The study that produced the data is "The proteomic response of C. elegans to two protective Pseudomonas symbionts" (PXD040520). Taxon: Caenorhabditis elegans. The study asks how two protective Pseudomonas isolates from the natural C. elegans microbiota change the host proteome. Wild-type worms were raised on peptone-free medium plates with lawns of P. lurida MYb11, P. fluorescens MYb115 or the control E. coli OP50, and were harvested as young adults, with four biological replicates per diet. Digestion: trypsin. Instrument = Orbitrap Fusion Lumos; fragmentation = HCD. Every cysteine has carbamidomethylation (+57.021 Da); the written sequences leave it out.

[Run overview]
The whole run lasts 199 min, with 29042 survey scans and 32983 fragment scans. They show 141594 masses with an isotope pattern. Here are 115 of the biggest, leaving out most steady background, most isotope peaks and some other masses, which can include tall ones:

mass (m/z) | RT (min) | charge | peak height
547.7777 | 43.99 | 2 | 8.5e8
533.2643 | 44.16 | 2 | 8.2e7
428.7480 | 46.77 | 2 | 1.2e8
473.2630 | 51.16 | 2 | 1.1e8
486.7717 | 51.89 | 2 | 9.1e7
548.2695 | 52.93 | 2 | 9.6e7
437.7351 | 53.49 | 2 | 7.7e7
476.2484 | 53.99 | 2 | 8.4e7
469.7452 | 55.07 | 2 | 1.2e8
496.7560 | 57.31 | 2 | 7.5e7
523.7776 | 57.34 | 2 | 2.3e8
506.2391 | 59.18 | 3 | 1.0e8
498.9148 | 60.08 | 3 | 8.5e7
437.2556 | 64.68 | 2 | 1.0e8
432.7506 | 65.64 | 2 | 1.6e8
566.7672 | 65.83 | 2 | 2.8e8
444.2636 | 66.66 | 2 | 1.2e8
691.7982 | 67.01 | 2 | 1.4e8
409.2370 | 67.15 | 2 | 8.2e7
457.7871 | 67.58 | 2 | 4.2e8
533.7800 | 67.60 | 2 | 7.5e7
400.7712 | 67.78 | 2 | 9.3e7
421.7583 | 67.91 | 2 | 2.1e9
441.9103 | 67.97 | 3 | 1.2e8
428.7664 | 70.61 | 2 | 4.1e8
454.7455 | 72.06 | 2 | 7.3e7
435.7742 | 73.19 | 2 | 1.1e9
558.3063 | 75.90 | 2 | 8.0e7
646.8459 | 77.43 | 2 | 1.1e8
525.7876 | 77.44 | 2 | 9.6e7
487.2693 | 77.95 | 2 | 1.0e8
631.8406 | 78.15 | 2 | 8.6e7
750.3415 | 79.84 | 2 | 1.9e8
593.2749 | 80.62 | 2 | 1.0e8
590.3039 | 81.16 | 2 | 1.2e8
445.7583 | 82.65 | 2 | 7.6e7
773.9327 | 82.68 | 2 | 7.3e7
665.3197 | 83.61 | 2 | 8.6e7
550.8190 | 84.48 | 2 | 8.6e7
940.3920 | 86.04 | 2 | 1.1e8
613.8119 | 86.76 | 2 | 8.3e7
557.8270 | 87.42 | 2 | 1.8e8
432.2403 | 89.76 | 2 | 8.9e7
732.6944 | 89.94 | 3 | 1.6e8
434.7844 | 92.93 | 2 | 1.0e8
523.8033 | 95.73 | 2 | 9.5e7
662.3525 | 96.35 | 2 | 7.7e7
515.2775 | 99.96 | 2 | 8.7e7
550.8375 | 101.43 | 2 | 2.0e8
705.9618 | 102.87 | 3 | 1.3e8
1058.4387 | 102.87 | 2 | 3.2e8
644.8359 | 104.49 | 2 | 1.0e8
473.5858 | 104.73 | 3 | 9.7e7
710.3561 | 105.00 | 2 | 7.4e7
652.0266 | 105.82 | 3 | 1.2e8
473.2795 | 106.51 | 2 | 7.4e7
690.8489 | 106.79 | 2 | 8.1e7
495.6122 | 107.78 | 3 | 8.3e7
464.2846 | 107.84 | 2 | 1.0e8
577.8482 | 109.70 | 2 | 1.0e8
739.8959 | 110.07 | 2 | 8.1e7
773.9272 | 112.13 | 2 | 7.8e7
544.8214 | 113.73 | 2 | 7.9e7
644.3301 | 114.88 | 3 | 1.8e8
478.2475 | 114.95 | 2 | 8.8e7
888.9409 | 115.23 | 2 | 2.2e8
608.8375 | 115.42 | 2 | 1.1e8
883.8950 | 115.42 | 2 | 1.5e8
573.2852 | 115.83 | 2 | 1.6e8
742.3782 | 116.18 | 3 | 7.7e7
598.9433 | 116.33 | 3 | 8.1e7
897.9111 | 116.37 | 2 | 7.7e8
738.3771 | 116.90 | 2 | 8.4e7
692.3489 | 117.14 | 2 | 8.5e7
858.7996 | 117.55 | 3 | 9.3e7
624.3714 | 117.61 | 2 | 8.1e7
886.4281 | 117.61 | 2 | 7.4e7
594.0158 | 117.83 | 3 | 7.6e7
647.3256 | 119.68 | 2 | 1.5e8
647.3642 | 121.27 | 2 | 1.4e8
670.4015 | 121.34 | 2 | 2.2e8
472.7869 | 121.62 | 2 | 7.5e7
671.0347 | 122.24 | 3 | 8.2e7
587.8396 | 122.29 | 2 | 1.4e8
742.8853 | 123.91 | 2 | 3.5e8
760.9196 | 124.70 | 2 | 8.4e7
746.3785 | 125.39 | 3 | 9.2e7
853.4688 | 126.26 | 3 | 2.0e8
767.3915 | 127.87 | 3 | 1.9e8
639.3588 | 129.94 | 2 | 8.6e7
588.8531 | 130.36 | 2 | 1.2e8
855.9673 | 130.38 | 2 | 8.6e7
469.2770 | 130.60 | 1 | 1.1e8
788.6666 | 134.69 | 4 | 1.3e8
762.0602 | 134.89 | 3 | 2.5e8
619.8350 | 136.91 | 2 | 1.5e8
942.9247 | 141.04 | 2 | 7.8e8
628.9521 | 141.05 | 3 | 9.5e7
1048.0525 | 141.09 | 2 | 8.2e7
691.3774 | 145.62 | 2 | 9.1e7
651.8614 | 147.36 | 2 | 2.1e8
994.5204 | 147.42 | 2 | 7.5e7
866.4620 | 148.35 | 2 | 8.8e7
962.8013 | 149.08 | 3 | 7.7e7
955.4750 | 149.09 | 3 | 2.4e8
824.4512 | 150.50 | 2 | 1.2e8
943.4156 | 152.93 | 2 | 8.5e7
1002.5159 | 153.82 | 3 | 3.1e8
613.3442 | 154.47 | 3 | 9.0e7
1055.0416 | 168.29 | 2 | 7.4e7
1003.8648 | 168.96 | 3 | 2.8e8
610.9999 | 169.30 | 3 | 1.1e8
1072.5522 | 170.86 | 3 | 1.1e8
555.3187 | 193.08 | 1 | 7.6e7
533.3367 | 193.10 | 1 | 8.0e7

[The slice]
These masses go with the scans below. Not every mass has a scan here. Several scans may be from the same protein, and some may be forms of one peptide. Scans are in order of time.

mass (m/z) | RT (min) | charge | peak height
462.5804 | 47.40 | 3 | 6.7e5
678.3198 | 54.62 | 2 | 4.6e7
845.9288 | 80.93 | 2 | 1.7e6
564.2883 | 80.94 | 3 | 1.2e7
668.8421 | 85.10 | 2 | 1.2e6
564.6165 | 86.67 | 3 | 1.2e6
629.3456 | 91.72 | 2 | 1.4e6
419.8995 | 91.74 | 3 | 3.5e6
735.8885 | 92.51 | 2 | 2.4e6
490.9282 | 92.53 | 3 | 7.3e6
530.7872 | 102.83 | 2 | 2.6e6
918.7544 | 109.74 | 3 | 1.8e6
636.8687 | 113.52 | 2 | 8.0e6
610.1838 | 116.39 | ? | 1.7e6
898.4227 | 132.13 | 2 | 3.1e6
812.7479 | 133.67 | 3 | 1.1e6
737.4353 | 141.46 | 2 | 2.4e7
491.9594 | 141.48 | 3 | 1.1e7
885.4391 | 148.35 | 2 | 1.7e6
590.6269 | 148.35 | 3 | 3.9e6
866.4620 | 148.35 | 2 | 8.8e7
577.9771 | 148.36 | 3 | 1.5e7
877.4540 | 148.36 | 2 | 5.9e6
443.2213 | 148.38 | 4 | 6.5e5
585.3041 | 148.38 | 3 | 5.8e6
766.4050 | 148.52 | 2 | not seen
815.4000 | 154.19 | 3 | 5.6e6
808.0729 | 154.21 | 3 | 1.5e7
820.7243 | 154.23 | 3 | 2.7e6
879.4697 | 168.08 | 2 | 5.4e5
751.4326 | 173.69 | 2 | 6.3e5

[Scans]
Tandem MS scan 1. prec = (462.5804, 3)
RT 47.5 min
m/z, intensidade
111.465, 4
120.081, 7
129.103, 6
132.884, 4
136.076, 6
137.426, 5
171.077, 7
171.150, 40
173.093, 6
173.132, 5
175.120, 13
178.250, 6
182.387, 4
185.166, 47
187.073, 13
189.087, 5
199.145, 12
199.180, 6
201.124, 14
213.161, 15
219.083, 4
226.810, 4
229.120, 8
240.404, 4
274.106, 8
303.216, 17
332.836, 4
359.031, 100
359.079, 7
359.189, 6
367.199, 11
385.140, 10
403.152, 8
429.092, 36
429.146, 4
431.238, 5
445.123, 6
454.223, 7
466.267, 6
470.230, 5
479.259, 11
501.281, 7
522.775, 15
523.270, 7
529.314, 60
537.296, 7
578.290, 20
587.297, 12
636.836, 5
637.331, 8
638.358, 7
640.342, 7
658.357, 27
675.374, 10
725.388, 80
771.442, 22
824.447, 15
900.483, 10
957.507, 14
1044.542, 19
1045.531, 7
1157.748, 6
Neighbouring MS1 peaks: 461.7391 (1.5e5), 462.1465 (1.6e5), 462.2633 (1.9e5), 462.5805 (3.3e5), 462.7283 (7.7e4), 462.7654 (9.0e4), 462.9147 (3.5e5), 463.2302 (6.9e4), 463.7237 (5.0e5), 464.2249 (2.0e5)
Interpreted peaks:
* 175.120 = y1 +R
* 303.216 = y2 +K
* 529.314 = y4 +PE
* 658.357 = y5 +E
* 771.442 = y6 +I
* 900.483 = y7 +E
* 957.507 = y8 +G
* 479.259 = y8++
* 1044.542 = y9 +S
* 522.775 = y9++
* 587.297 = y10++ +E
* 636.836 = y11++ +V
* 213.161 = b2 +IV
* 640.342 = y5-H2O
* 578.290 = y10-H2O++
* 185.166 = a2
* 274.106 = int ESG
* 403.152 = int ESGE
Match: IVESGEIEPEKR [secure]

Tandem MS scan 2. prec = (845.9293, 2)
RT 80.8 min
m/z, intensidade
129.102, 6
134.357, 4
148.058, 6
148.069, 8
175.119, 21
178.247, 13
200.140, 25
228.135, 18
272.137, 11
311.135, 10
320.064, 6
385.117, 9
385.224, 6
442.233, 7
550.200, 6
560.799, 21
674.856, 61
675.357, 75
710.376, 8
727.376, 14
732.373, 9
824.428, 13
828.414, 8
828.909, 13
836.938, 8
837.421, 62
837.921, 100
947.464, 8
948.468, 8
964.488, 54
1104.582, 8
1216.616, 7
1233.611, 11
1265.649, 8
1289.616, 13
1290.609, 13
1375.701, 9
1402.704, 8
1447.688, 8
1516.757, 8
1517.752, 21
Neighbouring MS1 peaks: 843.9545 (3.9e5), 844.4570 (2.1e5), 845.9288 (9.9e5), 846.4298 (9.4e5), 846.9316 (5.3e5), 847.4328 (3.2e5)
Interpreted peaks:
* 175.119 = y1 +R
* 964.488 = y8
* 560.799 = y9++ +R
* 674.856 = y11++ +VE
* 732.373 = y12++ +D
* 228.135 = b2 +NL
* 442.233 = b4 +DV
* 727.376 = b6 +ER
* 824.428 = b7 +P
* 1289.616 = b11
* 1402.704 = b12 +L
* 1516.757 = b13 +N
* 272.137 = y2-NH3
* 385.224 = y3-NH3
* 947.464 = y8-NH3
* 200.140 = a2
* 837.421 = precursor-NH3++
* 675.357 = y11++ isotope
* 837.921 = precursor-NH3++ isotope
* 948.468 = y8-NH3 isotope
* 1290.609 = b11 isotope
Match: NLDVERPSYTNLNR [secure]

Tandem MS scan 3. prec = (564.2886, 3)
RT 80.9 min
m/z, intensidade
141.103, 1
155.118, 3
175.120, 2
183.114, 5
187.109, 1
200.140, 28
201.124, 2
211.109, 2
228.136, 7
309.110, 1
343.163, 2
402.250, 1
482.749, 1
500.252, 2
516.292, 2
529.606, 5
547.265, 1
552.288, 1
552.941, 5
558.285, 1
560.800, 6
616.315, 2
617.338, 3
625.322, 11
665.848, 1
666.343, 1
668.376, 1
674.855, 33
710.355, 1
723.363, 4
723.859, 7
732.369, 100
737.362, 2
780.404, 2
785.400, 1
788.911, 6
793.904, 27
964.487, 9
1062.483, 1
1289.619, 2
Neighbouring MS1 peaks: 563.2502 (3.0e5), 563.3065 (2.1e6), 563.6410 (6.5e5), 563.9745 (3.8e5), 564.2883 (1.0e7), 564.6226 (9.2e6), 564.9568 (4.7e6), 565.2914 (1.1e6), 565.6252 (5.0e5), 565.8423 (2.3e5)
The same neutral mass as scan 2, at another charge and at about the same time. Shared peaks include that scan's b2, b11, y1, y8, y9++, y11++ and y12++.
Interpreted peaks:
* 175.120 = y1 +R
* 402.250 = y3 +LN
* 516.292 = y4 +N
* 617.338 = y5 +T
* 780.404 = y6 +Y
* 964.487 = y8 +PS
* 482.749 = y8++
* 560.800 = y9++ +R
* 625.322 = y10++ +E
* 674.855 = y11++ +V
* 732.369 = y12++ +D
* 788.911 = y13++ +L
* 228.136 = b2 +NL
* 343.163 = b3 +D
* 1289.619 = b11
* 552.288 = y9-NH3++
* 616.315 = y10-H2O++
* 665.848 = y11-H2O++
* 666.343 = y11-NH3++
* 723.363 = y12-H2O++
* 723.859 = y12-NH3++
* 211.109 = b2-NH3
* 710.355 = b6-NH3
* 200.140 = a2
* 558.285 = precursor-H2O+++
* 500.252 = int DVER
Match: NLDVERPSYTNLNR [secure]

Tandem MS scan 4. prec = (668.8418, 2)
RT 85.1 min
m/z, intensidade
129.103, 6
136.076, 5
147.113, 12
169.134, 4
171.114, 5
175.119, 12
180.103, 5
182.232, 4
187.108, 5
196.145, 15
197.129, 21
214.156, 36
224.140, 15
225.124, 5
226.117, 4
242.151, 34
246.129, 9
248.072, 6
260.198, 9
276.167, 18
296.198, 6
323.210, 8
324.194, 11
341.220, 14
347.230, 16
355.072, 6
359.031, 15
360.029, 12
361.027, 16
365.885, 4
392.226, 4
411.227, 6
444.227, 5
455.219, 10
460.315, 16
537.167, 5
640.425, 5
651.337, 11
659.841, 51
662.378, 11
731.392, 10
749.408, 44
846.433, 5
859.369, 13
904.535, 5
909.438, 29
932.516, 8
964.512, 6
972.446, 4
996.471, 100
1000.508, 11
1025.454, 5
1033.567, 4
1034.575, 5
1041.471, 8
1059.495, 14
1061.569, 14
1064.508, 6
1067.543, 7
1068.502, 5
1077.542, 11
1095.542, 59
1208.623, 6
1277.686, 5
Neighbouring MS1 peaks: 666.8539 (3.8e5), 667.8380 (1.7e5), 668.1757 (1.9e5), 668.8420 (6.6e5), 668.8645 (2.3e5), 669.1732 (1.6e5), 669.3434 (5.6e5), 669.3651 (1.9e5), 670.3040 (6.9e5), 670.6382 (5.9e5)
Interpreted peaks:
* 147.113 = y1 +K
* 260.198 = y2 +I
* 347.230 = y3 +S
* 460.315 = y4 +L
* 662.378 = y6 +SD
* 749.408 = y7 +S
* 909.438 = y8 +C
* 455.219 = y8++
* 996.471 = y9 +S
* 1095.542 = y10 +V
* 1208.623 = y11 +L
* 242.151 = b2 +QL
* 341.220 = b3 +V
* 129.103 = y1-H2O
* 731.392 = y7-H2O
* 224.140 = b2-H2O
* 225.124 = b2-NH3
* 323.210 = b3-H2O
* 324.194 = b3-NH3
* 411.227 = b4-NH3
* 859.369 = b8-H2O
* 972.446 = b9-H2O
* 214.156 = a2
* 659.841 = precursor-H2O++
* 187.108 = int VS
* 248.072 = int SC
Match: QLVSCSSDLSIK [secure]

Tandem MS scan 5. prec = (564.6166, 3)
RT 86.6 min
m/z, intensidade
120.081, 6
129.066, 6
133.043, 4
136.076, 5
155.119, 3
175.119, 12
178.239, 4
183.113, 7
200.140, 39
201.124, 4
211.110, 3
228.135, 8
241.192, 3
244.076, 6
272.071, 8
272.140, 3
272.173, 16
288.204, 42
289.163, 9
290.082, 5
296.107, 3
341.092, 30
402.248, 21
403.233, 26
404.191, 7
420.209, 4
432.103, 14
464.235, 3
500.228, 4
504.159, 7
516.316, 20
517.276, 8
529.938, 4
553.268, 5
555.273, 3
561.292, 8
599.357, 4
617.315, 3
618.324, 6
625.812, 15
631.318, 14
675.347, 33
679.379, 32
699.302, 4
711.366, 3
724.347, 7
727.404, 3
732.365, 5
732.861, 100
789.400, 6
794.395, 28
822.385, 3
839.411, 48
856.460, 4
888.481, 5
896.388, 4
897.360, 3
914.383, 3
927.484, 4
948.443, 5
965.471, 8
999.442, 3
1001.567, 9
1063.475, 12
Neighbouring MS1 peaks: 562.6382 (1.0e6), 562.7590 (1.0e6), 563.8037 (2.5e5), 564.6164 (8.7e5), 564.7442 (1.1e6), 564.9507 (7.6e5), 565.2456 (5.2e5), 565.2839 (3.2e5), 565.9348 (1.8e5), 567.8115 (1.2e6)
Against scan 2, this peptide measures about 0.98 Da heavier. The peaks in common include that scan's b2 and y1. Moved by the same mass, divided by the ion's charge: scan 2's y8 to 965.471, y9++ to 561.292, y11++ to 675.347, y12++ to 732.861.
Interpreted peaks:
* 175.119 = y1 +R
* 289.163 = y2 +N
* 402.248 = y3 +L
* 517.276 = y4 +N(deam)
* 618.324 = y5 +T
* 965.471 = y8 +PSY
* 561.292 = y9++ +R
* 625.812 = y10++ +E
* 675.347 = y11++ +V
* 732.861 = y12++ +D
* 789.400 = y13++ +L
* 228.135 = b2 +NL
* 272.140 = y2-NH3
* 948.443 = y8-NH3
* 724.347 = y12-NH3++
* 211.110 = b2-NH3
* 553.268 = b5-H2O
* 200.140 = a2
* 136.076 = Imm-Y
Match: NLDVERPSYTN(deam)LNR [secure]

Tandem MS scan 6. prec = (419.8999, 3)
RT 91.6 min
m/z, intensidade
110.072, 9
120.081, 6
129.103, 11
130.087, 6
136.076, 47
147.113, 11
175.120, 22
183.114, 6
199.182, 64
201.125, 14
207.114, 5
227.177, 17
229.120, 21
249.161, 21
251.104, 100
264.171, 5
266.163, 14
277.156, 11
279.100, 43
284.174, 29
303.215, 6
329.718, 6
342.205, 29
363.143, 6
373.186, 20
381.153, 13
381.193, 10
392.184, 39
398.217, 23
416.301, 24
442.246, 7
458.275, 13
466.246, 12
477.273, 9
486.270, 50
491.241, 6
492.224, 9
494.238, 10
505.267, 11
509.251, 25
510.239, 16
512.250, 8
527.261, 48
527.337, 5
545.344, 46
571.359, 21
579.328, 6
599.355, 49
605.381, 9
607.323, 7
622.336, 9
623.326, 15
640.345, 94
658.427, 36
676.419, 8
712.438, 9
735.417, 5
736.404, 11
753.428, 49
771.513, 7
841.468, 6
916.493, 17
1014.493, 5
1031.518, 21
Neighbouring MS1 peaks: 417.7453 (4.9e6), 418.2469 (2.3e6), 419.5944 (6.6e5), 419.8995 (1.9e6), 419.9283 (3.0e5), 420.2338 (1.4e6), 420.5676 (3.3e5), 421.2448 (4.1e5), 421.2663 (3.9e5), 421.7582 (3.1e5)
Interpreted peaks:
* 147.113 = y1 +K
* 284.174 = y2 +H
* 398.217 = y3 +N
* 527.261 = y4 +E
* 640.345 = y5 +I
* 753.428 = y6 +L
* 916.493 = y7 +Y
* 1031.518 = y8 +D
* 227.177 = b2 +II
* 342.205 = b3 +D
* 505.267 = b4 +Y
* 129.103 = y1-H2O
* 130.087 = y1-NH3
* 266.163 = y2-H2O
* 381.193 = y3-NH3
* 509.251 = y4-H2O
* 510.239 = y4-NH3
* 622.336 = y5-H2O
* 735.417 = y6-H2O
* 736.404 = y6-NH3
* 1014.493 = y8-NH3
* 199.182 = a2
* 477.273 = a4
* 201.125 = int ID-CO
* 229.120 = int ID
* 249.161 = int YL-CO
* 251.104 = int DY-CO
* 277.156 = int YL
* 279.100 = int DY
* 363.143 = int ENH-H2O
* 381.153 = int ENH
* 392.184 = int IDY
* 494.238 = int IENH
* 110.072 = Imm-H
* 136.076 = Imm-Y
Match: IIDYLIENHK [secure]

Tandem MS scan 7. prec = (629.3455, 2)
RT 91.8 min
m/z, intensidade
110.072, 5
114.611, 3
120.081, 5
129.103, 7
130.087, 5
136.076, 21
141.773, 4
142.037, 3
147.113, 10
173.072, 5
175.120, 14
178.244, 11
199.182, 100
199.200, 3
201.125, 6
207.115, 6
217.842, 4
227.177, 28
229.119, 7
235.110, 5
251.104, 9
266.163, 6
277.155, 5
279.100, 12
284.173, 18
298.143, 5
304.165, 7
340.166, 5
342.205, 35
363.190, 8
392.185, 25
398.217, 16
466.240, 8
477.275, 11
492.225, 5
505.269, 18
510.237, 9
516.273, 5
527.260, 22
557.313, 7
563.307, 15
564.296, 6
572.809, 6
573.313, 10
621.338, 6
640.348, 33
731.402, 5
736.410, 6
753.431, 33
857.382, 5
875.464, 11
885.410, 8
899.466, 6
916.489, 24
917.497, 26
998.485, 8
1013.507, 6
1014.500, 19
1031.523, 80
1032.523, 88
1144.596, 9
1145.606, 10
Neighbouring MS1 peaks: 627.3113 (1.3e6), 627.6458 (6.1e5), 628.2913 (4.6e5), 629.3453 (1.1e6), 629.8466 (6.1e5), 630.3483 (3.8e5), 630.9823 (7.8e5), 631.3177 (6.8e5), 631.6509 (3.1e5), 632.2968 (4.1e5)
The same neutral mass as scan 6, in a different charge state and at about the same time. Shared peaks include scan 6's y1, y2, y3, y4, y5, y6, y7 and y8.
Interpreted peaks:
* 147.113 = y1 +K
* 284.173 = y2 +H
* 398.217 = y3 +N
* 527.260 = y4 +E
* 640.348 = y5 +I
* 753.431 = y6 +L
* 916.489 = y7 +Y
* 1031.523 = y8 +D
* 1144.596 = y9 +I
* 572.809 = y9++
* 227.177 = b2 +II
* 342.205 = b3 +D
* 505.269 = b4 +Y
* 129.103 = y1-H2O
* 130.087 = y1-NH3
* 266.163 = y2-H2O
* 510.237 = y4-NH3
* 736.410 = y6-NH3
* 899.466 = y7-NH3
* 1013.507 = y8-H2O
* 1014.500 = y8-NH3
* 564.296 = y9-NH3++
* 199.182 = a2
* 477.275 = a4
* 201.125 = int ID-CO
* 229.119 = int ID
* 251.104 = int DY-CO
* 277.155 = int YL
* 279.100 = int DY
* 392.185 = int IDY
* 110.072 = Imm-H
* 136.076 = Imm-Y
* 917.497 = y7 isotope
* 1032.523 = y8 isotope
* 1145.606 = y9 isotope
Match: IIDYLIENHK [secure]

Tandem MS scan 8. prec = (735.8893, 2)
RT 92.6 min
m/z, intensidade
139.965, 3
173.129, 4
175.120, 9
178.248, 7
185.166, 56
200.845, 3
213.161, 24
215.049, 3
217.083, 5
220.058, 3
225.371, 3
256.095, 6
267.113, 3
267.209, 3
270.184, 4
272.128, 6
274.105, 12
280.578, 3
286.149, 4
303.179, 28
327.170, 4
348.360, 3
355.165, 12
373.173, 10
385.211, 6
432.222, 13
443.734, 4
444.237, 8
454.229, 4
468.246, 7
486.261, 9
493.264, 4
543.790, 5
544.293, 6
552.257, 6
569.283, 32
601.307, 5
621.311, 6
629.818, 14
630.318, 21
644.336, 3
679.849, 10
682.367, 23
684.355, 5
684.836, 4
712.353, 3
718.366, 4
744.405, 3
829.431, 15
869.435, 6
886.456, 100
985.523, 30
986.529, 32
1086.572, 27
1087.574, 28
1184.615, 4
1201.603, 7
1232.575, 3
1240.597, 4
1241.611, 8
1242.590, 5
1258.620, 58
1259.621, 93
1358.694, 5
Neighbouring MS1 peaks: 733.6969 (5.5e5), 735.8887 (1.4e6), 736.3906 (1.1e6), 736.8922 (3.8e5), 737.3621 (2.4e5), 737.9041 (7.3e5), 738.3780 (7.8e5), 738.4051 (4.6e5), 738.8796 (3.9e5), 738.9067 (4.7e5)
Interpreted peaks:
* 175.120 = y1 +R
* 303.179 = y2 +Q
* 432.222 = y3 +E
* 569.283 = y4 +H
* 682.367 = y5 +I
* 829.431 = y6 +F
* 886.456 = y7 +G
* 443.734 = y7++
* 985.523 = y8 +V
* 493.264 = y8++
* 1086.572 = y9 +T
* 543.790 = y9++
* 1201.603 = y10 +D
* 601.307 = y10++
* 1258.620 = y11 +G
* 629.818 = y11++
* 213.161 = b2 +LV
* 270.184 = b3 +G
* 385.211 = b4 +D
* 486.261 = b5 +T
* 286.149 = y2-NH3
* 552.257 = y4-NH3
* 869.435 = y7-NH3
* 1240.597 = y11-H2O
* 1241.611 = y11-NH3
* 621.311 = y11-NH3++
* 468.246 = b5-H2O
* 185.166 = a2
* 217.083 = int DT
* 256.095 = int GDT-H2O
* 267.113 = int HE
* 272.128 = int VGD
* 274.105 = int GDT
* 373.173 = int VGDT
* 544.293 = y9++ isotope
* 630.318 = y11++ isotope
* 986.529 = y8 isotope
* 1087.574 = y9 isotope
Match: LVGDTVGFIHEQR [secure]

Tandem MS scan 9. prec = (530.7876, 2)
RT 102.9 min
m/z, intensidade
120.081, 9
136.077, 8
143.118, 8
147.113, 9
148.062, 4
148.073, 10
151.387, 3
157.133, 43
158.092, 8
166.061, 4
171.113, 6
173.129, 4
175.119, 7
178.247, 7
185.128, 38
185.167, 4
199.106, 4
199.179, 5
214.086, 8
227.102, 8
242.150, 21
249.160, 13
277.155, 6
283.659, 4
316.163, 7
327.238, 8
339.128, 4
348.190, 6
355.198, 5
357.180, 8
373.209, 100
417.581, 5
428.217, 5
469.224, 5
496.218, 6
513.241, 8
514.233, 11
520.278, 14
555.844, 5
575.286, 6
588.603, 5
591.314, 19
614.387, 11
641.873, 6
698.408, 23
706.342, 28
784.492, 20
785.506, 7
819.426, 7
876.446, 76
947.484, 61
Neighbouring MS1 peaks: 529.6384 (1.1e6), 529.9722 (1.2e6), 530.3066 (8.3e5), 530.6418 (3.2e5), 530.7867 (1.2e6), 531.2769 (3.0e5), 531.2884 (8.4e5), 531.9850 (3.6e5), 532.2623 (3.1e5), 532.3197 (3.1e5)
Interpreted peaks:
* 147.113 = y1 +K
* 373.209 = y3 +PE
* 520.278 = y4 +F
* 591.314 = y5 +A
* 706.342 = y6 +D
* 819.426 = y7 +L
* 876.446 = y8 +G
* 947.484 = y9 +A
* 185.128 = b2 +IA
* 242.150 = b3 +G
* 355.198 = y3-H2O
* 157.133 = a2
* 143.118 = int GL-CO
* 171.113 = int GL
* 199.106 = int PE-CO
* 227.102 = int PE
* 120.081 = Imm-F
Match: IAGLDAFPEK [secure]

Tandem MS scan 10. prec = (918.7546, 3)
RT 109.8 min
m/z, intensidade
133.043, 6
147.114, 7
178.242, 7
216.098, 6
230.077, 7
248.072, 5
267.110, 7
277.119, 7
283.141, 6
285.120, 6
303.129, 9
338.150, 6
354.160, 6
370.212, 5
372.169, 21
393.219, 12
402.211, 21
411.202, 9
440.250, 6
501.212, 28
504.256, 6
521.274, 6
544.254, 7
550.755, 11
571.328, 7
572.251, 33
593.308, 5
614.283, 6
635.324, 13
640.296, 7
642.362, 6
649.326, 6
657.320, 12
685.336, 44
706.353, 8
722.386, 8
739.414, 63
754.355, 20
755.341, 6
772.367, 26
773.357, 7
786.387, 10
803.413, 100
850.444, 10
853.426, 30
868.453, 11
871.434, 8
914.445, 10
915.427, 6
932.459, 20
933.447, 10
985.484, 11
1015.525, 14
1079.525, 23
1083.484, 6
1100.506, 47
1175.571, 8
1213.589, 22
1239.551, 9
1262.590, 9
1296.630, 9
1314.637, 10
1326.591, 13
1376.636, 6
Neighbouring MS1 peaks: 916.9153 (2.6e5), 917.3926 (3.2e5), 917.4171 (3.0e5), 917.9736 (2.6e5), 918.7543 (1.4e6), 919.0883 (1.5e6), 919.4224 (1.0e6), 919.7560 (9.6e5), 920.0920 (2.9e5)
Interpreted peaks:
* 147.114 = y1 +K
* 393.219 = y3 +M(ox)V
* 521.274 = y4 +Q
* 635.324 = y5 +N
* 706.353 = y6 +A
* 803.413 = y7 +P
* 402.211 = y7++
* 932.459 = y8 +E
* 1079.525 = y9 +F
* 1239.551 = y10 +C
* 1326.591 = y11 +S
* 372.169 = b3 +AYH
* 501.212 = b4 +E
* 572.251 = b5 +A
* 685.336 = b6 +L
* 772.367 = b7 +S
* 871.434 = b8 +V
* 985.484 = b9 +N
* 1100.506 = b10 +D
* 550.755 = b10++
* 1213.589 = b11 +I
* 1314.637 = b12 +T
* 504.256 = y4-NH3
* 571.328 = y5-CH4SO
* 642.362 = y6-CH4SO
* 739.414 = y7-CH4SO
* 786.387 = y7-NH3
* 370.212 = y7-CH4SO++
* 868.453 = y8-CH4SO
* 914.445 = y8-H2O
* 915.427 = y8-NH3
* 1015.525 = y9-CH4SO
* 1262.590 = y11-CH4SO
* 1376.636 = y12-CH4SO
* 354.160 = b3-H2O
* 754.355 = b7-H2O
* 853.426 = b8-H2O
* 1083.484 = b10-NH3
* 1296.630 = b12-H2O
* 544.254 = a5
* 216.098 = int TN
* 230.077 = int ND
* 248.072 = int SC
* 267.110 = int HE
* 277.119 = int FE
* 283.141 = int PAN
* 338.150 = int HEA
* 411.202 = int PANQ
* 133.043 = Imm-C(cam)
Match: AYHEALSVNDITNSCFEPANQM(ox)VK [secure]

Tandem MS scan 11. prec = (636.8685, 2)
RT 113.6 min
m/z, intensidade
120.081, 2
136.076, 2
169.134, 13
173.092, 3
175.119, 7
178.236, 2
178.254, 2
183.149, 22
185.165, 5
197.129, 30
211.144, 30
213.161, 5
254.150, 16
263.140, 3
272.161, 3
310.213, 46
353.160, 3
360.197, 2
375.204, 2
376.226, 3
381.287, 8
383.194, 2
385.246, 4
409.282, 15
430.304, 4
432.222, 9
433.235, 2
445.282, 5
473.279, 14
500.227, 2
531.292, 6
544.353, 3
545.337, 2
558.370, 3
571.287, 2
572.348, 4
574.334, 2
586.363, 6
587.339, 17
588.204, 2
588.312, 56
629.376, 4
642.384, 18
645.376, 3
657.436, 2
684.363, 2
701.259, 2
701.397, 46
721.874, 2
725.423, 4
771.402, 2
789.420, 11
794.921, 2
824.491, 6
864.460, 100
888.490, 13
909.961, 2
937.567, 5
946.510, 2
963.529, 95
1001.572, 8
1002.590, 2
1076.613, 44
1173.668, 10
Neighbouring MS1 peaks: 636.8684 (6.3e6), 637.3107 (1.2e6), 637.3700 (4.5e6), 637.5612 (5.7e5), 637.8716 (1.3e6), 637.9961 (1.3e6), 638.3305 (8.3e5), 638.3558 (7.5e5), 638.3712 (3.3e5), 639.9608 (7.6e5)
Interpreted peaks:
* 175.119 = y1 +R
* 375.204 = y3 +AE
* 432.222 = y4 +G
* 531.292 = y5 +V
* 588.312 = y6 +G
* 701.397 = y7 +I
* 864.460 = y8 +Y
* 963.529 = y9 +V
* 1076.613 = y10 +I
* 1173.668 = y11 +P
* 587.339 = y11++
* 197.129 = b2 +VP
* 310.213 = b3 +I
* 409.282 = b4 +V
* 572.348 = b5 +Y
* 571.287 = y6-NH3
* 684.363 = y7-NH3
* 946.510 = y9-NH3
* 169.134 = a2
* 381.287 = a4
* 544.353 = a5
* 183.149 = int PI-CO
* 185.165 = int IV-CO
* 211.144 = int PI
* 213.161 = int IV
* 263.140 = int VY
* 376.226 = int IVY
* 473.279 = int PIVY
* 586.363 = int PIVYI
* 136.076 = Imm-Y
Match: VPIVYIGVGAER [secure]

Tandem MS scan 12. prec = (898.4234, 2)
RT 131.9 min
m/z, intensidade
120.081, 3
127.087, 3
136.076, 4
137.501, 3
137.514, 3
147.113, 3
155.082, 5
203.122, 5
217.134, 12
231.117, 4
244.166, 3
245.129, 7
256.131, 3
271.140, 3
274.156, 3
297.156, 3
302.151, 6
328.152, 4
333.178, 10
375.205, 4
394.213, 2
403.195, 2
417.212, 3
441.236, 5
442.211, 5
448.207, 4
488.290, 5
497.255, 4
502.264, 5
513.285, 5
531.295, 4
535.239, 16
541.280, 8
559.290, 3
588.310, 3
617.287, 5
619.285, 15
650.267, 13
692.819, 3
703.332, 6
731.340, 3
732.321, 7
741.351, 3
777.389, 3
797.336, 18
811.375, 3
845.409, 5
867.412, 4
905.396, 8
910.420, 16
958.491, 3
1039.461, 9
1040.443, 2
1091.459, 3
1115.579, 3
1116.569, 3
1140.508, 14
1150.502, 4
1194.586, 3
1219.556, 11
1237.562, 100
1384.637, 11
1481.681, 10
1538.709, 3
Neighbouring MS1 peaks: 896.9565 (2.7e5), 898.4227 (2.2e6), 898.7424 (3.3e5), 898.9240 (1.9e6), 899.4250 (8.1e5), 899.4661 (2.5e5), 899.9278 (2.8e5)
Interpreted peaks:
* 147.113 = y1 +K
* 333.178 = y3 +GE
* 448.207 = y4 +D
* 535.239 = y5 +S
* 650.267 = y6 +D
* 797.336 = y7 +F
* 910.420 = y8 +L
* 1039.461 = y9 +E
* 1140.508 = y10 +T
* 1237.562 = y11 +P
* 619.285 = y11++
* 1384.637 = y12 +F
* 692.819 = y12++
* 1481.681 = y13 +P
* 741.351 = y13++
* 1538.709 = y14 +G
* 559.290 = b6
* 1219.556 = y11-H2O
* 811.375 = y15-H2O++
* 297.156 = b4-H2O
* 394.213 = b5-H2O
* 541.280 = b6-H2O
* 531.295 = a6
* 127.087 = int GP-CO
* 155.082 = int GP
* 217.134 = int PF-CO
* 245.129 = int PF
* 256.131 = int TGP
* 302.151 = int GPF
* 328.152 = int PTE
* 441.236 = int PTEL
* 703.332 = int PTELFD
* 120.081 = Imm-F
Match: VGTGPFPTELFDSDGEK [secure]

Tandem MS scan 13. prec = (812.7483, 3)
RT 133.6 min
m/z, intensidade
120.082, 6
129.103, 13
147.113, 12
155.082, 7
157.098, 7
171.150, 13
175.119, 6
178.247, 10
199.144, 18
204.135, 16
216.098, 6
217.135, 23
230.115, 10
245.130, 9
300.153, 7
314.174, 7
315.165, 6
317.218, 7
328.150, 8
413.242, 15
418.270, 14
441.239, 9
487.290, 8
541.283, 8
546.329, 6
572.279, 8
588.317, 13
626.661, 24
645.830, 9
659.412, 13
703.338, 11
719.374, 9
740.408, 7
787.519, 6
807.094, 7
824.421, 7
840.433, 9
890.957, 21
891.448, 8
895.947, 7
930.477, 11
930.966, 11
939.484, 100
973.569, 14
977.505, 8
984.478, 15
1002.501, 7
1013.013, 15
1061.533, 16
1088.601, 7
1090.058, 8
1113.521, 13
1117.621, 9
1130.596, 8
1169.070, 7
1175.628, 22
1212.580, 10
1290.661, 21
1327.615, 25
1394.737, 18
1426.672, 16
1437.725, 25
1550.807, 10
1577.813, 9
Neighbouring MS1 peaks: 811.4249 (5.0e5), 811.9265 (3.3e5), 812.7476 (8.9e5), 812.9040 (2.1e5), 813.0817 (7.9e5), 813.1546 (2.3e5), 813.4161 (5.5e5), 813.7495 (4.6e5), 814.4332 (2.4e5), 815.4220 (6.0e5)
Compared with scan 12, the neutral mass is about 640.39 Da heavier. Shared peaks include scan 12's y1. Shifted by that mass: that scan's y3 to 973.569 (y9 here), y4 to 1088.601 (y10 here), y5 to 1175.628 (y11 here), y6 to 1290.661 (y12 here), y7 to 1437.725 (y13 here).
Interpreted peaks:
* 147.113 = y1 +K
* 204.135 = y2 +G
* 317.218 = y3 +I
* 418.270 = y4 +T
* 546.329 = y5 +Q
* 659.412 = y6 +L
* 973.569 = y9 +GEK
* 487.290 = y9++
* 1088.601 = y10 +D
* 1175.628 = y11 +S
* 588.317 = y11++
* 1290.661 = y12 +D
* 645.830 = y12++
* 1437.725 = y13 +F
* 719.374 = y13++
* 1550.807 = y14 +L
* 840.433 = y15++ +E
* 890.957 = y16++ +T
* 939.484 = y17++ +P
* 1013.013 = y18++ +F
* 1061.533 = y19++ +P
* 1090.058 = y20++ +G
* 1169.070 = y22++ +GT
* 157.098 = b2 +VG
* 315.165 = b4 +TG
* 930.477 = y17-H2O++
* 930.966 = y17-NH3++
* 541.283 = b6-H2O
* 129.103 = a2
* 155.082 = int GP
* 216.098 = int GTG
* 217.135 = int PF-CO
* 230.115 = int QT
* 245.130 = int PF
* 328.150 = int PTE
* 441.239 = int PTEL
* 120.082 = Imm-F
Match: VGTGPFPTELFDSDGEKLQTIGK [secure]

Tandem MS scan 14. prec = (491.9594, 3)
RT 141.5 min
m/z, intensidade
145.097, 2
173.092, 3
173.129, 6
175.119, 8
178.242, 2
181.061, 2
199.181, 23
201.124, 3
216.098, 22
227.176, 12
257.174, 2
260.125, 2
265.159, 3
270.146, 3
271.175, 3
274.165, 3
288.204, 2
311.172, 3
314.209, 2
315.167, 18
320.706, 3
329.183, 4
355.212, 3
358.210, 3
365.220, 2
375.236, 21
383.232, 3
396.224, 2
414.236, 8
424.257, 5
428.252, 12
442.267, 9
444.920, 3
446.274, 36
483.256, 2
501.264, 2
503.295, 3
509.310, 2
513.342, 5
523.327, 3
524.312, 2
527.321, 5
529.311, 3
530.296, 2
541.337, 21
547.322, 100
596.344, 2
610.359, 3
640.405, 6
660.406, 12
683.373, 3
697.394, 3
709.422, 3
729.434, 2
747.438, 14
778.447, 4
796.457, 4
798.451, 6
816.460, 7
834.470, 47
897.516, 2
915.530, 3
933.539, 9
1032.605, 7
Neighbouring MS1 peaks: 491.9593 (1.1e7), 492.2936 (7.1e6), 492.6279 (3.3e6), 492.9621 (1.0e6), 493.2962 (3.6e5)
Interpreted peaks:
* 175.119 = y1 +R
* 288.204 = y2 +L
* 375.236 = y3 +S
* 446.274 = y4 +A
* 547.322 = y5 +T
* 274.165 = y5++
* 660.406 = y6 +I
* 747.438 = y7 +S
* 834.470 = y8 +S
* 933.539 = y9 +V
* 1032.605 = y10 +V
* 227.176 = b2 +II
* 314.209 = b3 +S
* 442.267 = b4 +Q
* 541.337 = b5 +V
* 640.405 = b6 +V
* 271.175 = y2-NH3
* 358.210 = y3-NH3
* 529.311 = y5-H2O
* 530.296 = y5-NH3
* 265.159 = y5-H2O++
* 729.434 = y7-H2O
* 365.220 = y7-H2O++
* 816.460 = y8-H2O
* 915.530 = y9-H2O
* 424.257 = b4-H2O
* 523.327 = b5-H2O
* 524.312 = b5-NH3
* 709.422 = b7-H2O
* 796.457 = b8-H2O
* 199.181 = a2
* 513.342 = a5
* 145.097 = int TA-CO
* 173.092 = int TA
* 173.129 = int IS-CO
* 201.124 = int IS
* 216.098 = int SQ
* 260.125 = int TAS
* 311.172 = int ISQ-H2O
* 315.167 = int SQV
* 329.183 = int ISQ
* 414.236 = int SQVV
* 428.252 = int ISQV
Match: IISQVVSSITASLR [secure]

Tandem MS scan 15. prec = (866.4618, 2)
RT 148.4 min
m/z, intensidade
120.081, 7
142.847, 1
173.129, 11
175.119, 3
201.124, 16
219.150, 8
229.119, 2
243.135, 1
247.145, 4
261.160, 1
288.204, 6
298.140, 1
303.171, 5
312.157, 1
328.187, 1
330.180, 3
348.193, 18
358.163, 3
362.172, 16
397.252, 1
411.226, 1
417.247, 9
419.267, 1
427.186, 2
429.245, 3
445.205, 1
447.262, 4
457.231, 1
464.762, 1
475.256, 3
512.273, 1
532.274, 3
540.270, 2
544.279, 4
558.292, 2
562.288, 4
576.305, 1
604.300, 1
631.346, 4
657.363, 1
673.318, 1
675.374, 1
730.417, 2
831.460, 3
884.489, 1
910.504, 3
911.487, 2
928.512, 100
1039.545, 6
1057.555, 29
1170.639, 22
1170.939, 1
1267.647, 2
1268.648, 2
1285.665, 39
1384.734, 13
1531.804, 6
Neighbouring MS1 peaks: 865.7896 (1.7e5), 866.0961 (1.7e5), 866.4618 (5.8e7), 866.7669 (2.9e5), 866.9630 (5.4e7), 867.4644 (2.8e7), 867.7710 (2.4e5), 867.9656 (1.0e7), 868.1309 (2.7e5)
Interpreted peaks:
* 175.119 = y1 +R
* 288.204 = y2 +I
* 417.247 = y3 +E
* 532.274 = y4 +D
* 631.346 = y5 +V
* 730.417 = y6 +V
* 831.460 = y7 +T
* 928.512 = y8 +P
* 464.762 = y8++
* 1057.555 = y9 +E
* 1170.639 = y10 +L
* 1285.665 = y11 +D
* 1384.734 = y12 +V
* 1531.804 = y13 +F
* 201.124 = b2 +SI
* 348.193 = b3 +F
* 447.262 = b4 +V
* 562.288 = b5 +D
* 675.374 = b6 +L
* 910.504 = y8-H2O
* 911.487 = y8-NH3
* 1039.545 = y9-H2O
* 1267.647 = y11-H2O
* 1268.648 = y11-NH3
* 330.180 = b3-H2O
* 544.279 = b5-H2O
* 657.363 = b6-H2O
* 173.129 = a2
* 419.267 = a4
* 219.150 = int FV-CO
* 229.119 = int DL
* 243.135 = int LE
* 247.145 = int FV
* 261.160 = int IF
* 328.187 = int VDL
* 358.163 = int DLE
* 362.172 = int FVD
* 457.231 = int VDLE
* 475.256 = int IFVD
* 512.273 = int PTVVD
* 120.081 = Imm-F
Match: SIFVDLEPTVVDEIR [secure]

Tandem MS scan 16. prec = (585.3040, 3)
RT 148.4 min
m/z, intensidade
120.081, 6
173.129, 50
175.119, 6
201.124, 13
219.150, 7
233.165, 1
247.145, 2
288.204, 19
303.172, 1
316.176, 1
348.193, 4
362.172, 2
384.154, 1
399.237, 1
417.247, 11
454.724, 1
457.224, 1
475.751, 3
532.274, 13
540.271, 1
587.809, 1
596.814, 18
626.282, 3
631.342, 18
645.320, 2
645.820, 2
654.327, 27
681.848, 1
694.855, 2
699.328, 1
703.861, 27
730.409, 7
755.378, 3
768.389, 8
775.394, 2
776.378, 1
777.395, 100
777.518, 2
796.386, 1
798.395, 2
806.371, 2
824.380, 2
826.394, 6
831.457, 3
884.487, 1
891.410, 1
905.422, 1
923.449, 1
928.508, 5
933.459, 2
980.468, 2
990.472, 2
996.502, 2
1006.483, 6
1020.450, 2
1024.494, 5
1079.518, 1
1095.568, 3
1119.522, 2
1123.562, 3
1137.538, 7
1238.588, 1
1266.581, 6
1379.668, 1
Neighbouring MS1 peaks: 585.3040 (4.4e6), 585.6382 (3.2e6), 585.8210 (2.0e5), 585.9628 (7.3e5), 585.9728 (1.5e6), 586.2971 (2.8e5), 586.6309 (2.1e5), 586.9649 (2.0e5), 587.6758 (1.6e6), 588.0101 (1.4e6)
Against scan 15, the neutral mass is about 21.98 Da heavier. Recurring here: that scan's y1, y2, y3, y4, y5, y6, y7 and y8. Shifted by that mass: that scan's y9 to 1079.518.
Interpreted peaks:
* 175.119 = y1 +R
* 288.204 = y2 +I
* 417.247 = y3 +E
* 532.274 = y4 +D
* 631.342 = y5 +V
* 316.176 = y5++
* 730.409 = y6 +V
* 831.457 = y7 +T
* 928.508 = y8 +P
* 1079.518 = y9 +E(na)
* 540.271 = y9++
* 596.814 = y10++ +L
* 654.327 = y11++ +D
* 703.861 = y12++ +V
* 777.395 = y13++ +F
* 201.124 = b2 +SI
* 348.193 = b3 +F
* 826.394 = b7
* 923.449 = b8 +P
* 1024.494 = b9 +T
* 1123.562 = b10 +V
* 399.237 = y3-H2O
* 587.809 = y10-H2O++
* 645.320 = y11-H2O++
* 645.820 = y11-NH3++
* 694.855 = y12-H2O++
* 768.389 = y13-H2O++
* 1006.483 = b9-H2O
* 173.129 = a2
* 996.502 = a9
* 1095.568 = a10
* 219.150 = int FV-CO
* 247.145 = int FV
* 362.172 = int FVD
* 120.081 = Imm-F
Match: SIFVDLEPTVVDEIR, carrying a sodium ion in place of a proton (+21.982 Da) at an undetermined site [probable]

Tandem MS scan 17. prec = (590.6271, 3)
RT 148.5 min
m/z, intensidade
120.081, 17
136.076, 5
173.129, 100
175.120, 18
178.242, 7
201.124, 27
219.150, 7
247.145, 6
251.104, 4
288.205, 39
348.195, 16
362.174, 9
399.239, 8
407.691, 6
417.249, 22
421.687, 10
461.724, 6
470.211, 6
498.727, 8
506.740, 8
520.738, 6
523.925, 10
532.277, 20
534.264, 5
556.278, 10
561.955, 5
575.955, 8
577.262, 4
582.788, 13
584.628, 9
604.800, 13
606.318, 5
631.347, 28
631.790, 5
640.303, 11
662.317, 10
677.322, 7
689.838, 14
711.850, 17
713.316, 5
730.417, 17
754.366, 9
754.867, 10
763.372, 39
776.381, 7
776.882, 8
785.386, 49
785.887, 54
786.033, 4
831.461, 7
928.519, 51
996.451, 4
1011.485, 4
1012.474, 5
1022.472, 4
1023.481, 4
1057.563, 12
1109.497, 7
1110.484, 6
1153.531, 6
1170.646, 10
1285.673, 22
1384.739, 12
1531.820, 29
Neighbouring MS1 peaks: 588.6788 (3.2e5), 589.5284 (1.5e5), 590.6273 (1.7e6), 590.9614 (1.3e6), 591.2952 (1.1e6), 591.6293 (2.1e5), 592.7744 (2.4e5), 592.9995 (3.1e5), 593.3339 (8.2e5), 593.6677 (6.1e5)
Compared with scan 15, this peptide measures about 37.95 Da heavier. Shared peaks include that scan's y3, y4, y5, y6, y7, y8, y9 and y10. Moved by the same mass: that scan's b6 to 713.316.
Interpreted peaks:
* 175.120 = y1 +R
* 288.205 = y2 +I
* 417.249 = y3 +E
* 532.277 = y4 +D
* 631.347 = y5 +V
* 730.417 = y6 +V
* 831.461 = y7 +T
* 928.519 = y8 +P
* 1057.563 = y9 +E
* 1170.646 = y10 +L
* 662.317 = y11++ +D(ca)
* 711.850 = y12++ +V
* 785.386 = y13++ +F
* 523.925 = y13+++
* 201.124 = b2 +SI
* 348.195 = b3 +F
* 713.316 = b6 +VD(ca)L
* 399.239 = y3-H2O
* 776.381 = y13-H2O++
* 173.129 = a2
* 584.628 = precursor-H2O+++
* 219.150 = int FV-CO
* 247.145 = int FV
* 120.081 = Imm-F
* 776.882 = y13-H2O++ isotope
* 785.887 = y13++ isotope
Match: SIFVDLEPTVVDEIR, carrying a calcium ion in place of two protons (+37.947 Da) at an undetermined site [probable]

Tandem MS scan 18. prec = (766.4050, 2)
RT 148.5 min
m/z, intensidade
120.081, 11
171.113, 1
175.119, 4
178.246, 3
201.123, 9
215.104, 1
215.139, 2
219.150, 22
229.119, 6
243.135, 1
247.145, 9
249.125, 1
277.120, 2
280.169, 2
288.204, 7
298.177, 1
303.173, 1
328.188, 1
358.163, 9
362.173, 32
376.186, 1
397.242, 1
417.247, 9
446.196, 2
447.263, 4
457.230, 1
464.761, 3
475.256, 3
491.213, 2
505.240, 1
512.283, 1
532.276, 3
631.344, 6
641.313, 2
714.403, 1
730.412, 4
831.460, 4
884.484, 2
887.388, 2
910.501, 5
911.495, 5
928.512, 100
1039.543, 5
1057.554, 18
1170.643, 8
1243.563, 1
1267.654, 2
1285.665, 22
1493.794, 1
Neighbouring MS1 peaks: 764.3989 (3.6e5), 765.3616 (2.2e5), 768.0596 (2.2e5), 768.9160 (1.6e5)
Against scan 15, the neutral mass is about 200.11 Da lighter. Recurring here: scan 15's y5, y6, y7, y8, y8++, y9, y10 and y11. Shifted by that mass: scan 15's b4 to 247.145 (b2 here), b5 to 362.173 (b3 here), b6 to 475.256 (b4 here).
Interpreted peaks:
* 175.119 = y1 +R
* 288.204 = y2 +I
* 417.247 = y3 +E
* 532.276 = y4 +D
* 631.344 = y5 +V
* 730.412 = y6 +V
* 831.460 = y7 +T
* 928.512 = y8 +P
* 464.761 = y8++
* 1057.554 = y9 +E
* 1170.643 = y10 +L
* 1285.665 = y11 +D
* 247.145 = b2 +FV
* 362.173 = b3 +D
* 475.256 = b4 +L
* 910.501 = y8-H2O
* 911.495 = y8-NH3
* 1039.543 = y9-H2O
* 1267.654 = y11-H2O
* 219.150 = a2
* 447.263 = a4
* 201.123 = int TV
* 215.104 = int VD
* 215.139 = int LE-CO
* 229.119 = int DL
* 243.135 = int LE
* 280.169 = int PTV-H2O
* 298.177 = int PTV
* 328.188 = int VDL
* 358.163 = int DLE
* 457.230 = int VDLE
* 641.313 = int PTVVDE
* 120.081 = Imm-F
Match: FVDLEPTVVDEIR [secure]

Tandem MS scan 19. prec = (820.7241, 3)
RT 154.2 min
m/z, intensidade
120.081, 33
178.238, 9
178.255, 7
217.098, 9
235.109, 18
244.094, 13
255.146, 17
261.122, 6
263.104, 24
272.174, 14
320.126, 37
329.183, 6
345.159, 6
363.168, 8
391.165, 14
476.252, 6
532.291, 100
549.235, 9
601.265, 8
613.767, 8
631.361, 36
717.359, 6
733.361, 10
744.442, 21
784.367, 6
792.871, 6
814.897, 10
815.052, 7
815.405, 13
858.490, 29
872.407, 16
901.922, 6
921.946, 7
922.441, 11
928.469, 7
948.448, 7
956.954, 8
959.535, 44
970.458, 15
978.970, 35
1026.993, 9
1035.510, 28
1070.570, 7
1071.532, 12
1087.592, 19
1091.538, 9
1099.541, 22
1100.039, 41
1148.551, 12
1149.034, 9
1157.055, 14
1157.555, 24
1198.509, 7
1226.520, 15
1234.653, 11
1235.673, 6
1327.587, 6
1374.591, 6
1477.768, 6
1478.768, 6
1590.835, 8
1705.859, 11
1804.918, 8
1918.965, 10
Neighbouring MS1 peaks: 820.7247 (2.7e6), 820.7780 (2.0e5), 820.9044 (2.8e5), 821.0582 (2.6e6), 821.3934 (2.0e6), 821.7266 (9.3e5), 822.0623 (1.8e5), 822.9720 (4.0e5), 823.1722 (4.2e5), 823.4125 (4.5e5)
Interpreted peaks:
* 272.174 = y2 +PR
* 532.291 = y4 +PY
* 631.361 = y5 +V
* 744.442 = y6 +L
* 858.490 = y7 +N
* 959.535 = y8 +T
* 1087.592 = y9 +Q
* 1234.653 = y10 +F
* 1477.768 = y12 +NE
* 1590.835 = y13 +L
* 872.407 = y14++ +D(k)
* 921.946 = y15++ +V
* 978.970 = y16++ +N
* 1035.510 = y17++ +L
* 1099.541 = y19++ +GA
* 733.361 = y19+++
* 1157.055 = y20++ +D
* 263.104 = b2 +FD
* 320.126 = b3 +G
* 391.165 = b4 +A
* 717.359 = b7 +LNV
* 1226.520 = b11
* 255.146 = y2-NH3
* 1070.570 = y9-NH3
* 970.458 = y16-NH3++
* 1026.993 = y17-NH3++
* 1148.551 = y20-NH3++
* 601.265 = b6-NH3
* 235.109 = a2
* 363.168 = a4
* 815.052 = precursor-NH3+++
* 244.094 = int NE
* 329.183 = int TNL
* 120.081 = Imm-F
* 922.441 = y15++ isotope
* 1100.039 = y19++ isotope
* 1157.555 = y20++ isotope
* 1478.768 = y12 isotope
Match: FDGALNVDLNEFQTNLVPYPR with a potassium ion in place of a proton (+37.956 Da) (unlocalised) [probable]

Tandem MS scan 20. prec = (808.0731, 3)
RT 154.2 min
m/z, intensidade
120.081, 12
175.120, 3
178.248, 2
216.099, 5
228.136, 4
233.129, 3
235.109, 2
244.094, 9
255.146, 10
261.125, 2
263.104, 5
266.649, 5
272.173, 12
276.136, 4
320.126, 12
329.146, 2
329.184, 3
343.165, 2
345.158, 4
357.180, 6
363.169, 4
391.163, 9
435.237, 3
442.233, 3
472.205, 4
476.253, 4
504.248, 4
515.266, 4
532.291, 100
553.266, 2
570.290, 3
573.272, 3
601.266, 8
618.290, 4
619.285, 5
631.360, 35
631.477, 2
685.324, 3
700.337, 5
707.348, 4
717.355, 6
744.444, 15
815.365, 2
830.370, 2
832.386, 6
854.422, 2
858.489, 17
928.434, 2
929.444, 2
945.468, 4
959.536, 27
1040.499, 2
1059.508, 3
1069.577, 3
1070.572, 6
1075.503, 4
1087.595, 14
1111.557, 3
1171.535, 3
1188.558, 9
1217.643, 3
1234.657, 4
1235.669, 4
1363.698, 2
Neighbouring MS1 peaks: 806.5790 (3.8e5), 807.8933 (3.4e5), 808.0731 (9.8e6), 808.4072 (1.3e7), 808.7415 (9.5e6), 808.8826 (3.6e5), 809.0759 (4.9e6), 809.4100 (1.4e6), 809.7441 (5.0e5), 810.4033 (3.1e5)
Relative to scan 19, the neutral mass is about 37.95 Da lighter. Recurring here: scan 19's y2, y4, y5, y6, y7, y8, y9 and y10. Moved by the same mass: that scan's b11 to 1188.558.
Interpreted peaks:
* 175.120 = y1 +R
* 272.173 = y2 +P
* 435.237 = y3 +Y
* 532.291 = y4 +P
* 266.649 = y4++
* 631.360 = y5 +V
* 744.444 = y6 +L
* 858.489 = y7 +N
* 959.536 = y8 +T
* 1087.595 = y9 +Q
* 1234.657 = y10 +F
* 1363.698 = y11 +E
* 263.104 = b2 +FD
* 320.126 = b3 +G
* 391.163 = b4 +A
* 504.248 = b5 +L
* 618.290 = b6 +N
* 717.355 = b7 +V
* 832.386 = b8 +D
* 945.468 = b9 +L
* 1059.508 = b10 +N
* 1188.558 = b11 +E
* 255.146 = y2-NH3
* 515.266 = y4-NH3
* 1069.577 = y9-H2O
* 1070.572 = y9-NH3
* 1217.643 = y10-NH3
* 601.266 = b6-NH3
* 700.337 = b7-NH3
* 815.365 = b8-NH3
* 1171.535 = b11-NH3
* 235.109 = a2
* 363.169 = a4
* 476.253 = a5
* 216.099 = int TN
* 228.136 = int LN
* 233.129 = int PY-CO
* 244.094 = int NE
* 261.125 = int PY
* 276.136 = int FQ
* 329.146 = int NVD
* 329.184 = int TNL
* 343.165 = int DLN
* 357.180 = int LNE
* 442.233 = int LNVD
* 472.205 = int DLNE
* 120.081 = Imm-F
* 1235.669 = y10 isotope
Match: FDGALNVDLNEFQTNLVPYPR [secure]

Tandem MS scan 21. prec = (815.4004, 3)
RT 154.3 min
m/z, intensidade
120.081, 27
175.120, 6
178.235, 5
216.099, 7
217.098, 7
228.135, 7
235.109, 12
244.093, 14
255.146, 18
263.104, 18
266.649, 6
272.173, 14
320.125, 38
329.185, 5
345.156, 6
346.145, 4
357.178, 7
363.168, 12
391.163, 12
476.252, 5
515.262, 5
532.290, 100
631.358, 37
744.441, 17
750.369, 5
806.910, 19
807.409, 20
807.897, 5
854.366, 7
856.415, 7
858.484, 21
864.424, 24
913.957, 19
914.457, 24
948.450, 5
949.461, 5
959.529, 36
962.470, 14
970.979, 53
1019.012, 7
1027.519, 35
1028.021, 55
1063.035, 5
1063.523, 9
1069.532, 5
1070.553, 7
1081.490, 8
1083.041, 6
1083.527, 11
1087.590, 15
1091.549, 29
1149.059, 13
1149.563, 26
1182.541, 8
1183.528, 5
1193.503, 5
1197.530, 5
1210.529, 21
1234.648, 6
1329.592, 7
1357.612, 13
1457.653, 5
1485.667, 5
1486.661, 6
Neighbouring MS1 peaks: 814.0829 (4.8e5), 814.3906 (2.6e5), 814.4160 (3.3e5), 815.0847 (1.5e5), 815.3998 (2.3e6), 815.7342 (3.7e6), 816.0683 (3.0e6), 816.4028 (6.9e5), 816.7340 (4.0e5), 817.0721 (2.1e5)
Against scan 20, this peptide measures about 21.98 Da heavier. Shared peaks include scan 20's y4, y4++, y5, y6, y7, y8, y9 and y10. Moved by the same mass: that scan's b8 to 854.366, b10 to 1081.490, b11 to 1210.529.
Interpreted peaks:
* 175.120 = y1 +R
* 272.173 = y2 +P
* 532.290 = y4 +PY
* 266.649 = y4++
* 631.358 = y5 +V
* 744.441 = y6 +L
* 858.484 = y7 +N
* 959.529 = y8 +T
* 1087.590 = y9 +Q
* 1234.648 = y10 +F
* 864.424 = y14++
* 913.957 = y15++ +V
* 970.979 = y16++ +N
* 1027.519 = y17++ +L
* 1063.035 = y18++ +A
* 1091.549 = y19++ +G
* 1149.059 = y20++ +D
* 263.104 = b2 +FD
* 320.125 = b3 +G
* 391.163 = b4 +A
* 854.366 = b8
* 1081.490 = b10 +LN
* 1210.529 = b11 +E
* 1357.612 = b12 +F
* 1485.667 = b13 +Q
* 255.146 = y2-NH3
* 515.262 = y4-NH3
* 1070.553 = y9-NH3
* 962.470 = y16-NH3++
* 1019.012 = y17-NH3++
* 1083.041 = y19-NH3++
* 1193.503 = b11-NH3
* 235.109 = a2
* 363.168 = a4
* 1182.541 = a11
* 216.099 = int TN
* 228.135 = int LN
* 244.093 = int NE
* 329.185 = int TNL
* 357.178 = int LNE
* 120.081 = Imm-F
* 914.457 = y15++ isotope
* 1028.021 = y17++ isotope
* 1149.563 = y20++ isotope
* 1486.661 = b13 isotope
Match: FDGALNVDLNEFQTNLVPYPR + a sodium ion in place of a proton (+21.982 Da) (site open) [probable]

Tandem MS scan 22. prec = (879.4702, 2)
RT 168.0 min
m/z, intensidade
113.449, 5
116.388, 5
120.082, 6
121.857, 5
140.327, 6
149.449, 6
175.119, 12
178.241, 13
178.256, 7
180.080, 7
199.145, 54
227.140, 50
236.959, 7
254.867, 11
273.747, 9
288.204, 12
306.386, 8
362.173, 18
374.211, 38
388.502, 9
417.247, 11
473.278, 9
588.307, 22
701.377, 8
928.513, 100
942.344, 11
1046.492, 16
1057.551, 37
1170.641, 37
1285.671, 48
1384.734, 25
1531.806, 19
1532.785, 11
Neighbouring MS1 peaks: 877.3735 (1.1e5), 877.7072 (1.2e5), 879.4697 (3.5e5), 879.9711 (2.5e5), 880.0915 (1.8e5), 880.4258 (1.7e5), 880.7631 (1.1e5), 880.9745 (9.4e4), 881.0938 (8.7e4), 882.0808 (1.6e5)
Compared with scan 15, this peptide measures about 26.02 Da heavier. Shared peaks include that scan's y2, y3, y8, y9, y10, y11, y12 and y13. Shifted by that mass: that scan's b2 to 227.140, b3 to 374.211, b4 to 473.278, b5 to 588.307.
Interpreted peaks:
* 175.119 = y1 +R
* 288.204 = y2 +I
* 417.247 = y3 +E
* 928.513 = y8
* 1057.551 = y9 +E
* 1170.641 = y10 +L
* 1285.671 = y11 +D
* 1384.734 = y12 +V
* 1531.806 = y13 +F
* 227.140 = b2 +(+26)-SI
* 374.211 = b3 +F
* 473.278 = b4 +V
* 588.307 = b5 +D
* 199.145 = a2
* 362.173 = int FVD
* 120.082 = Imm-F
Match: (+26)-SIFVDLEPTVVDEIR [favoured]

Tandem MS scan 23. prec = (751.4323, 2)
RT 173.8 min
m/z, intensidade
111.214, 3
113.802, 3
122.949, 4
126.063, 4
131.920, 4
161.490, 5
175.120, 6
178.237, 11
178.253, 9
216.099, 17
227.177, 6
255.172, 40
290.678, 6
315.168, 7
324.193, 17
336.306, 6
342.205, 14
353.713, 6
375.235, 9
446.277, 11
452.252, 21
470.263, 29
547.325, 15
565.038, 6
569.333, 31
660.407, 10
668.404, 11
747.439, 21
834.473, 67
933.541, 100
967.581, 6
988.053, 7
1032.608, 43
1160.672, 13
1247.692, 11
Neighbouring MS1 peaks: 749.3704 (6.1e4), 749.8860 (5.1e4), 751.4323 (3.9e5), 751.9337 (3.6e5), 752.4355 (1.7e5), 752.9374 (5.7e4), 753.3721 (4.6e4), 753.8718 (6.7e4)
Against scan 14, the neutral mass is about 27.99 Da heavier. The peaks in common include scan 14's y3, y4, y5, y6, y7, y8, y9 and y10. Shifted by that mass: scan 14's b2 to 255.172, b3 to 342.205, b4 to 470.263, b5 to 569.333, b6 to 668.404.
Interpreted peaks:
* 175.120 = y1 +R
* 375.235 = y3 +SL
* 446.277 = y4 +A
* 547.325 = y5 +T
* 660.407 = y6 +I
* 747.439 = y7 +S
* 834.473 = y8 +S
* 933.541 = y9 +V
* 1032.608 = y10 +V
* 1160.672 = y11 +Q
* 1247.692 = y12 +S
* 255.172 = b2 +(fo)-II
* 342.205 = b3 +S
* 470.263 = b4 +Q
* 569.333 = b5 +V
* 668.404 = b6 +V
* 324.193 = b3-H2O
* 452.252 = b4-H2O
* 227.177 = a2
* 216.099 = int SQ
* 315.168 = int SQV
Match: (fo)-IISQVVSSITASLR [probable]

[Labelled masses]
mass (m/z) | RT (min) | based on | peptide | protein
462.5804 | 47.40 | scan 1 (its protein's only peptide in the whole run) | IVESGEIEPEKR | cyn-13 (rests on one peptide)
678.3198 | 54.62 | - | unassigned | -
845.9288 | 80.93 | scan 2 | NLDVERPSYTNLNR | tba-2
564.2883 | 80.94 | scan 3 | NLDVERPSYTNLNR | tba-2
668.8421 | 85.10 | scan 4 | QLVSCSSDLSIK | lis-1
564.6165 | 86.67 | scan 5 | NLDVERPSYTN(deam)LNR | tba-2
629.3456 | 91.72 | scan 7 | IIDYLIENHK | adss-1
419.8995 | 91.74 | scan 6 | IIDYLIENHK | adss-1
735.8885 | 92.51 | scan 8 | LVGDTVGFIHEQR | adss-1
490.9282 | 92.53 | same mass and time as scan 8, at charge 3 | LVGDTVGFIHEQR | adss-1
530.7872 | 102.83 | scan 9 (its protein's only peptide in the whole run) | IAGLDAFPEK | ndua-1 (rests on one peptide)
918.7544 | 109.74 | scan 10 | AYHEALSVNDITNSCFEPANQM(ox)VK | a variant or close relative of tba-2
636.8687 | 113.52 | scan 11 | VPIVYIGVGAER | adss-1
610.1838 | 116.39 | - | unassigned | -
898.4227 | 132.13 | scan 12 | VGTGPFPTELFDSDGEK | adss-1
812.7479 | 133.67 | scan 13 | VGTGPFPTELFDSDGEKLQTIGK | adss-1
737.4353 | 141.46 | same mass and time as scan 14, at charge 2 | IISQVVSSITASLR | tba-2
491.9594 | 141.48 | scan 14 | IISQVVSSITASLR | tba-2
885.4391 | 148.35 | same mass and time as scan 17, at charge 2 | SIFVDLEPTVVDEIR, carrying a calcium ion in place of two protons (+37.947 Da) at an undetermined site | tba-2
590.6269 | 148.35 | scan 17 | SIFVDLEPTVVDEIR with a calcium ion in place of two protons (+37.947 Da) (unlocalised) | tba-2
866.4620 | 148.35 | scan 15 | SIFVDLEPTVVDEIR | tba-2
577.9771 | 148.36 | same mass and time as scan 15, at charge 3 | SIFVDLEPTVVDEIR | tba-2
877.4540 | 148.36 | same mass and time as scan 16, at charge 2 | SIFVDLEPTVVDEIR with a sodium ion in place of a proton (+21.982 Da) (unlocalised) | tba-2
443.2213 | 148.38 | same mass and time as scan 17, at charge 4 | SIFVDLEPTVVDEIR with a calcium ion in place of two protons (+37.947 Da) (unlocalised) | tba-2
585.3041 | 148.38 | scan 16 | SIFVDLEPTVVDEIR with a sodium ion in place of a proton (+21.982 Da) (unlocalised) | tba-2
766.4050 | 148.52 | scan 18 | FVDLEPTVVDEIR | tba-2
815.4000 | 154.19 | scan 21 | FDGALNVDLNEFQTNLVPYPR with a sodium ion in place of a proton (+21.982 Da) (unlocalised) | tba-2 (or a close relative)
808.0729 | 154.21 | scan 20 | FDGALNVDLNEFQTNLVPYPR | tba-2 (or a close relative)
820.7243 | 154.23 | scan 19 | FDGALNVDLNEFQTNLVPYPR plus a potassium ion in place of a proton (+37.956 Da), site not determined | tba-2 (or a close relative)
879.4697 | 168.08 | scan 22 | (+26)-SIFVDLEPTVVDEIR (uncertain) | tba-2, if the peptide is right
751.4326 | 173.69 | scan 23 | (fo)-IISQVVSSITASLR | tba-2

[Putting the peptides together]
- Scans 2, 3, 5, 10, 14, 15, 16, 17, 18, 19, 20, 21 and 23: 6 peptides of Tubulin alpha-2 chain (tba-2, P34690) or of its close relatives. Scan 22 may belong here too.
- Scans 6, 7, 8, 11, 12 and 13: 5 peptides of Adenylosuccinate synthetase (adss-1, P91134). These scans cover residues 47-56, 231-243, 304-326 and 438-449 of its 457 residues.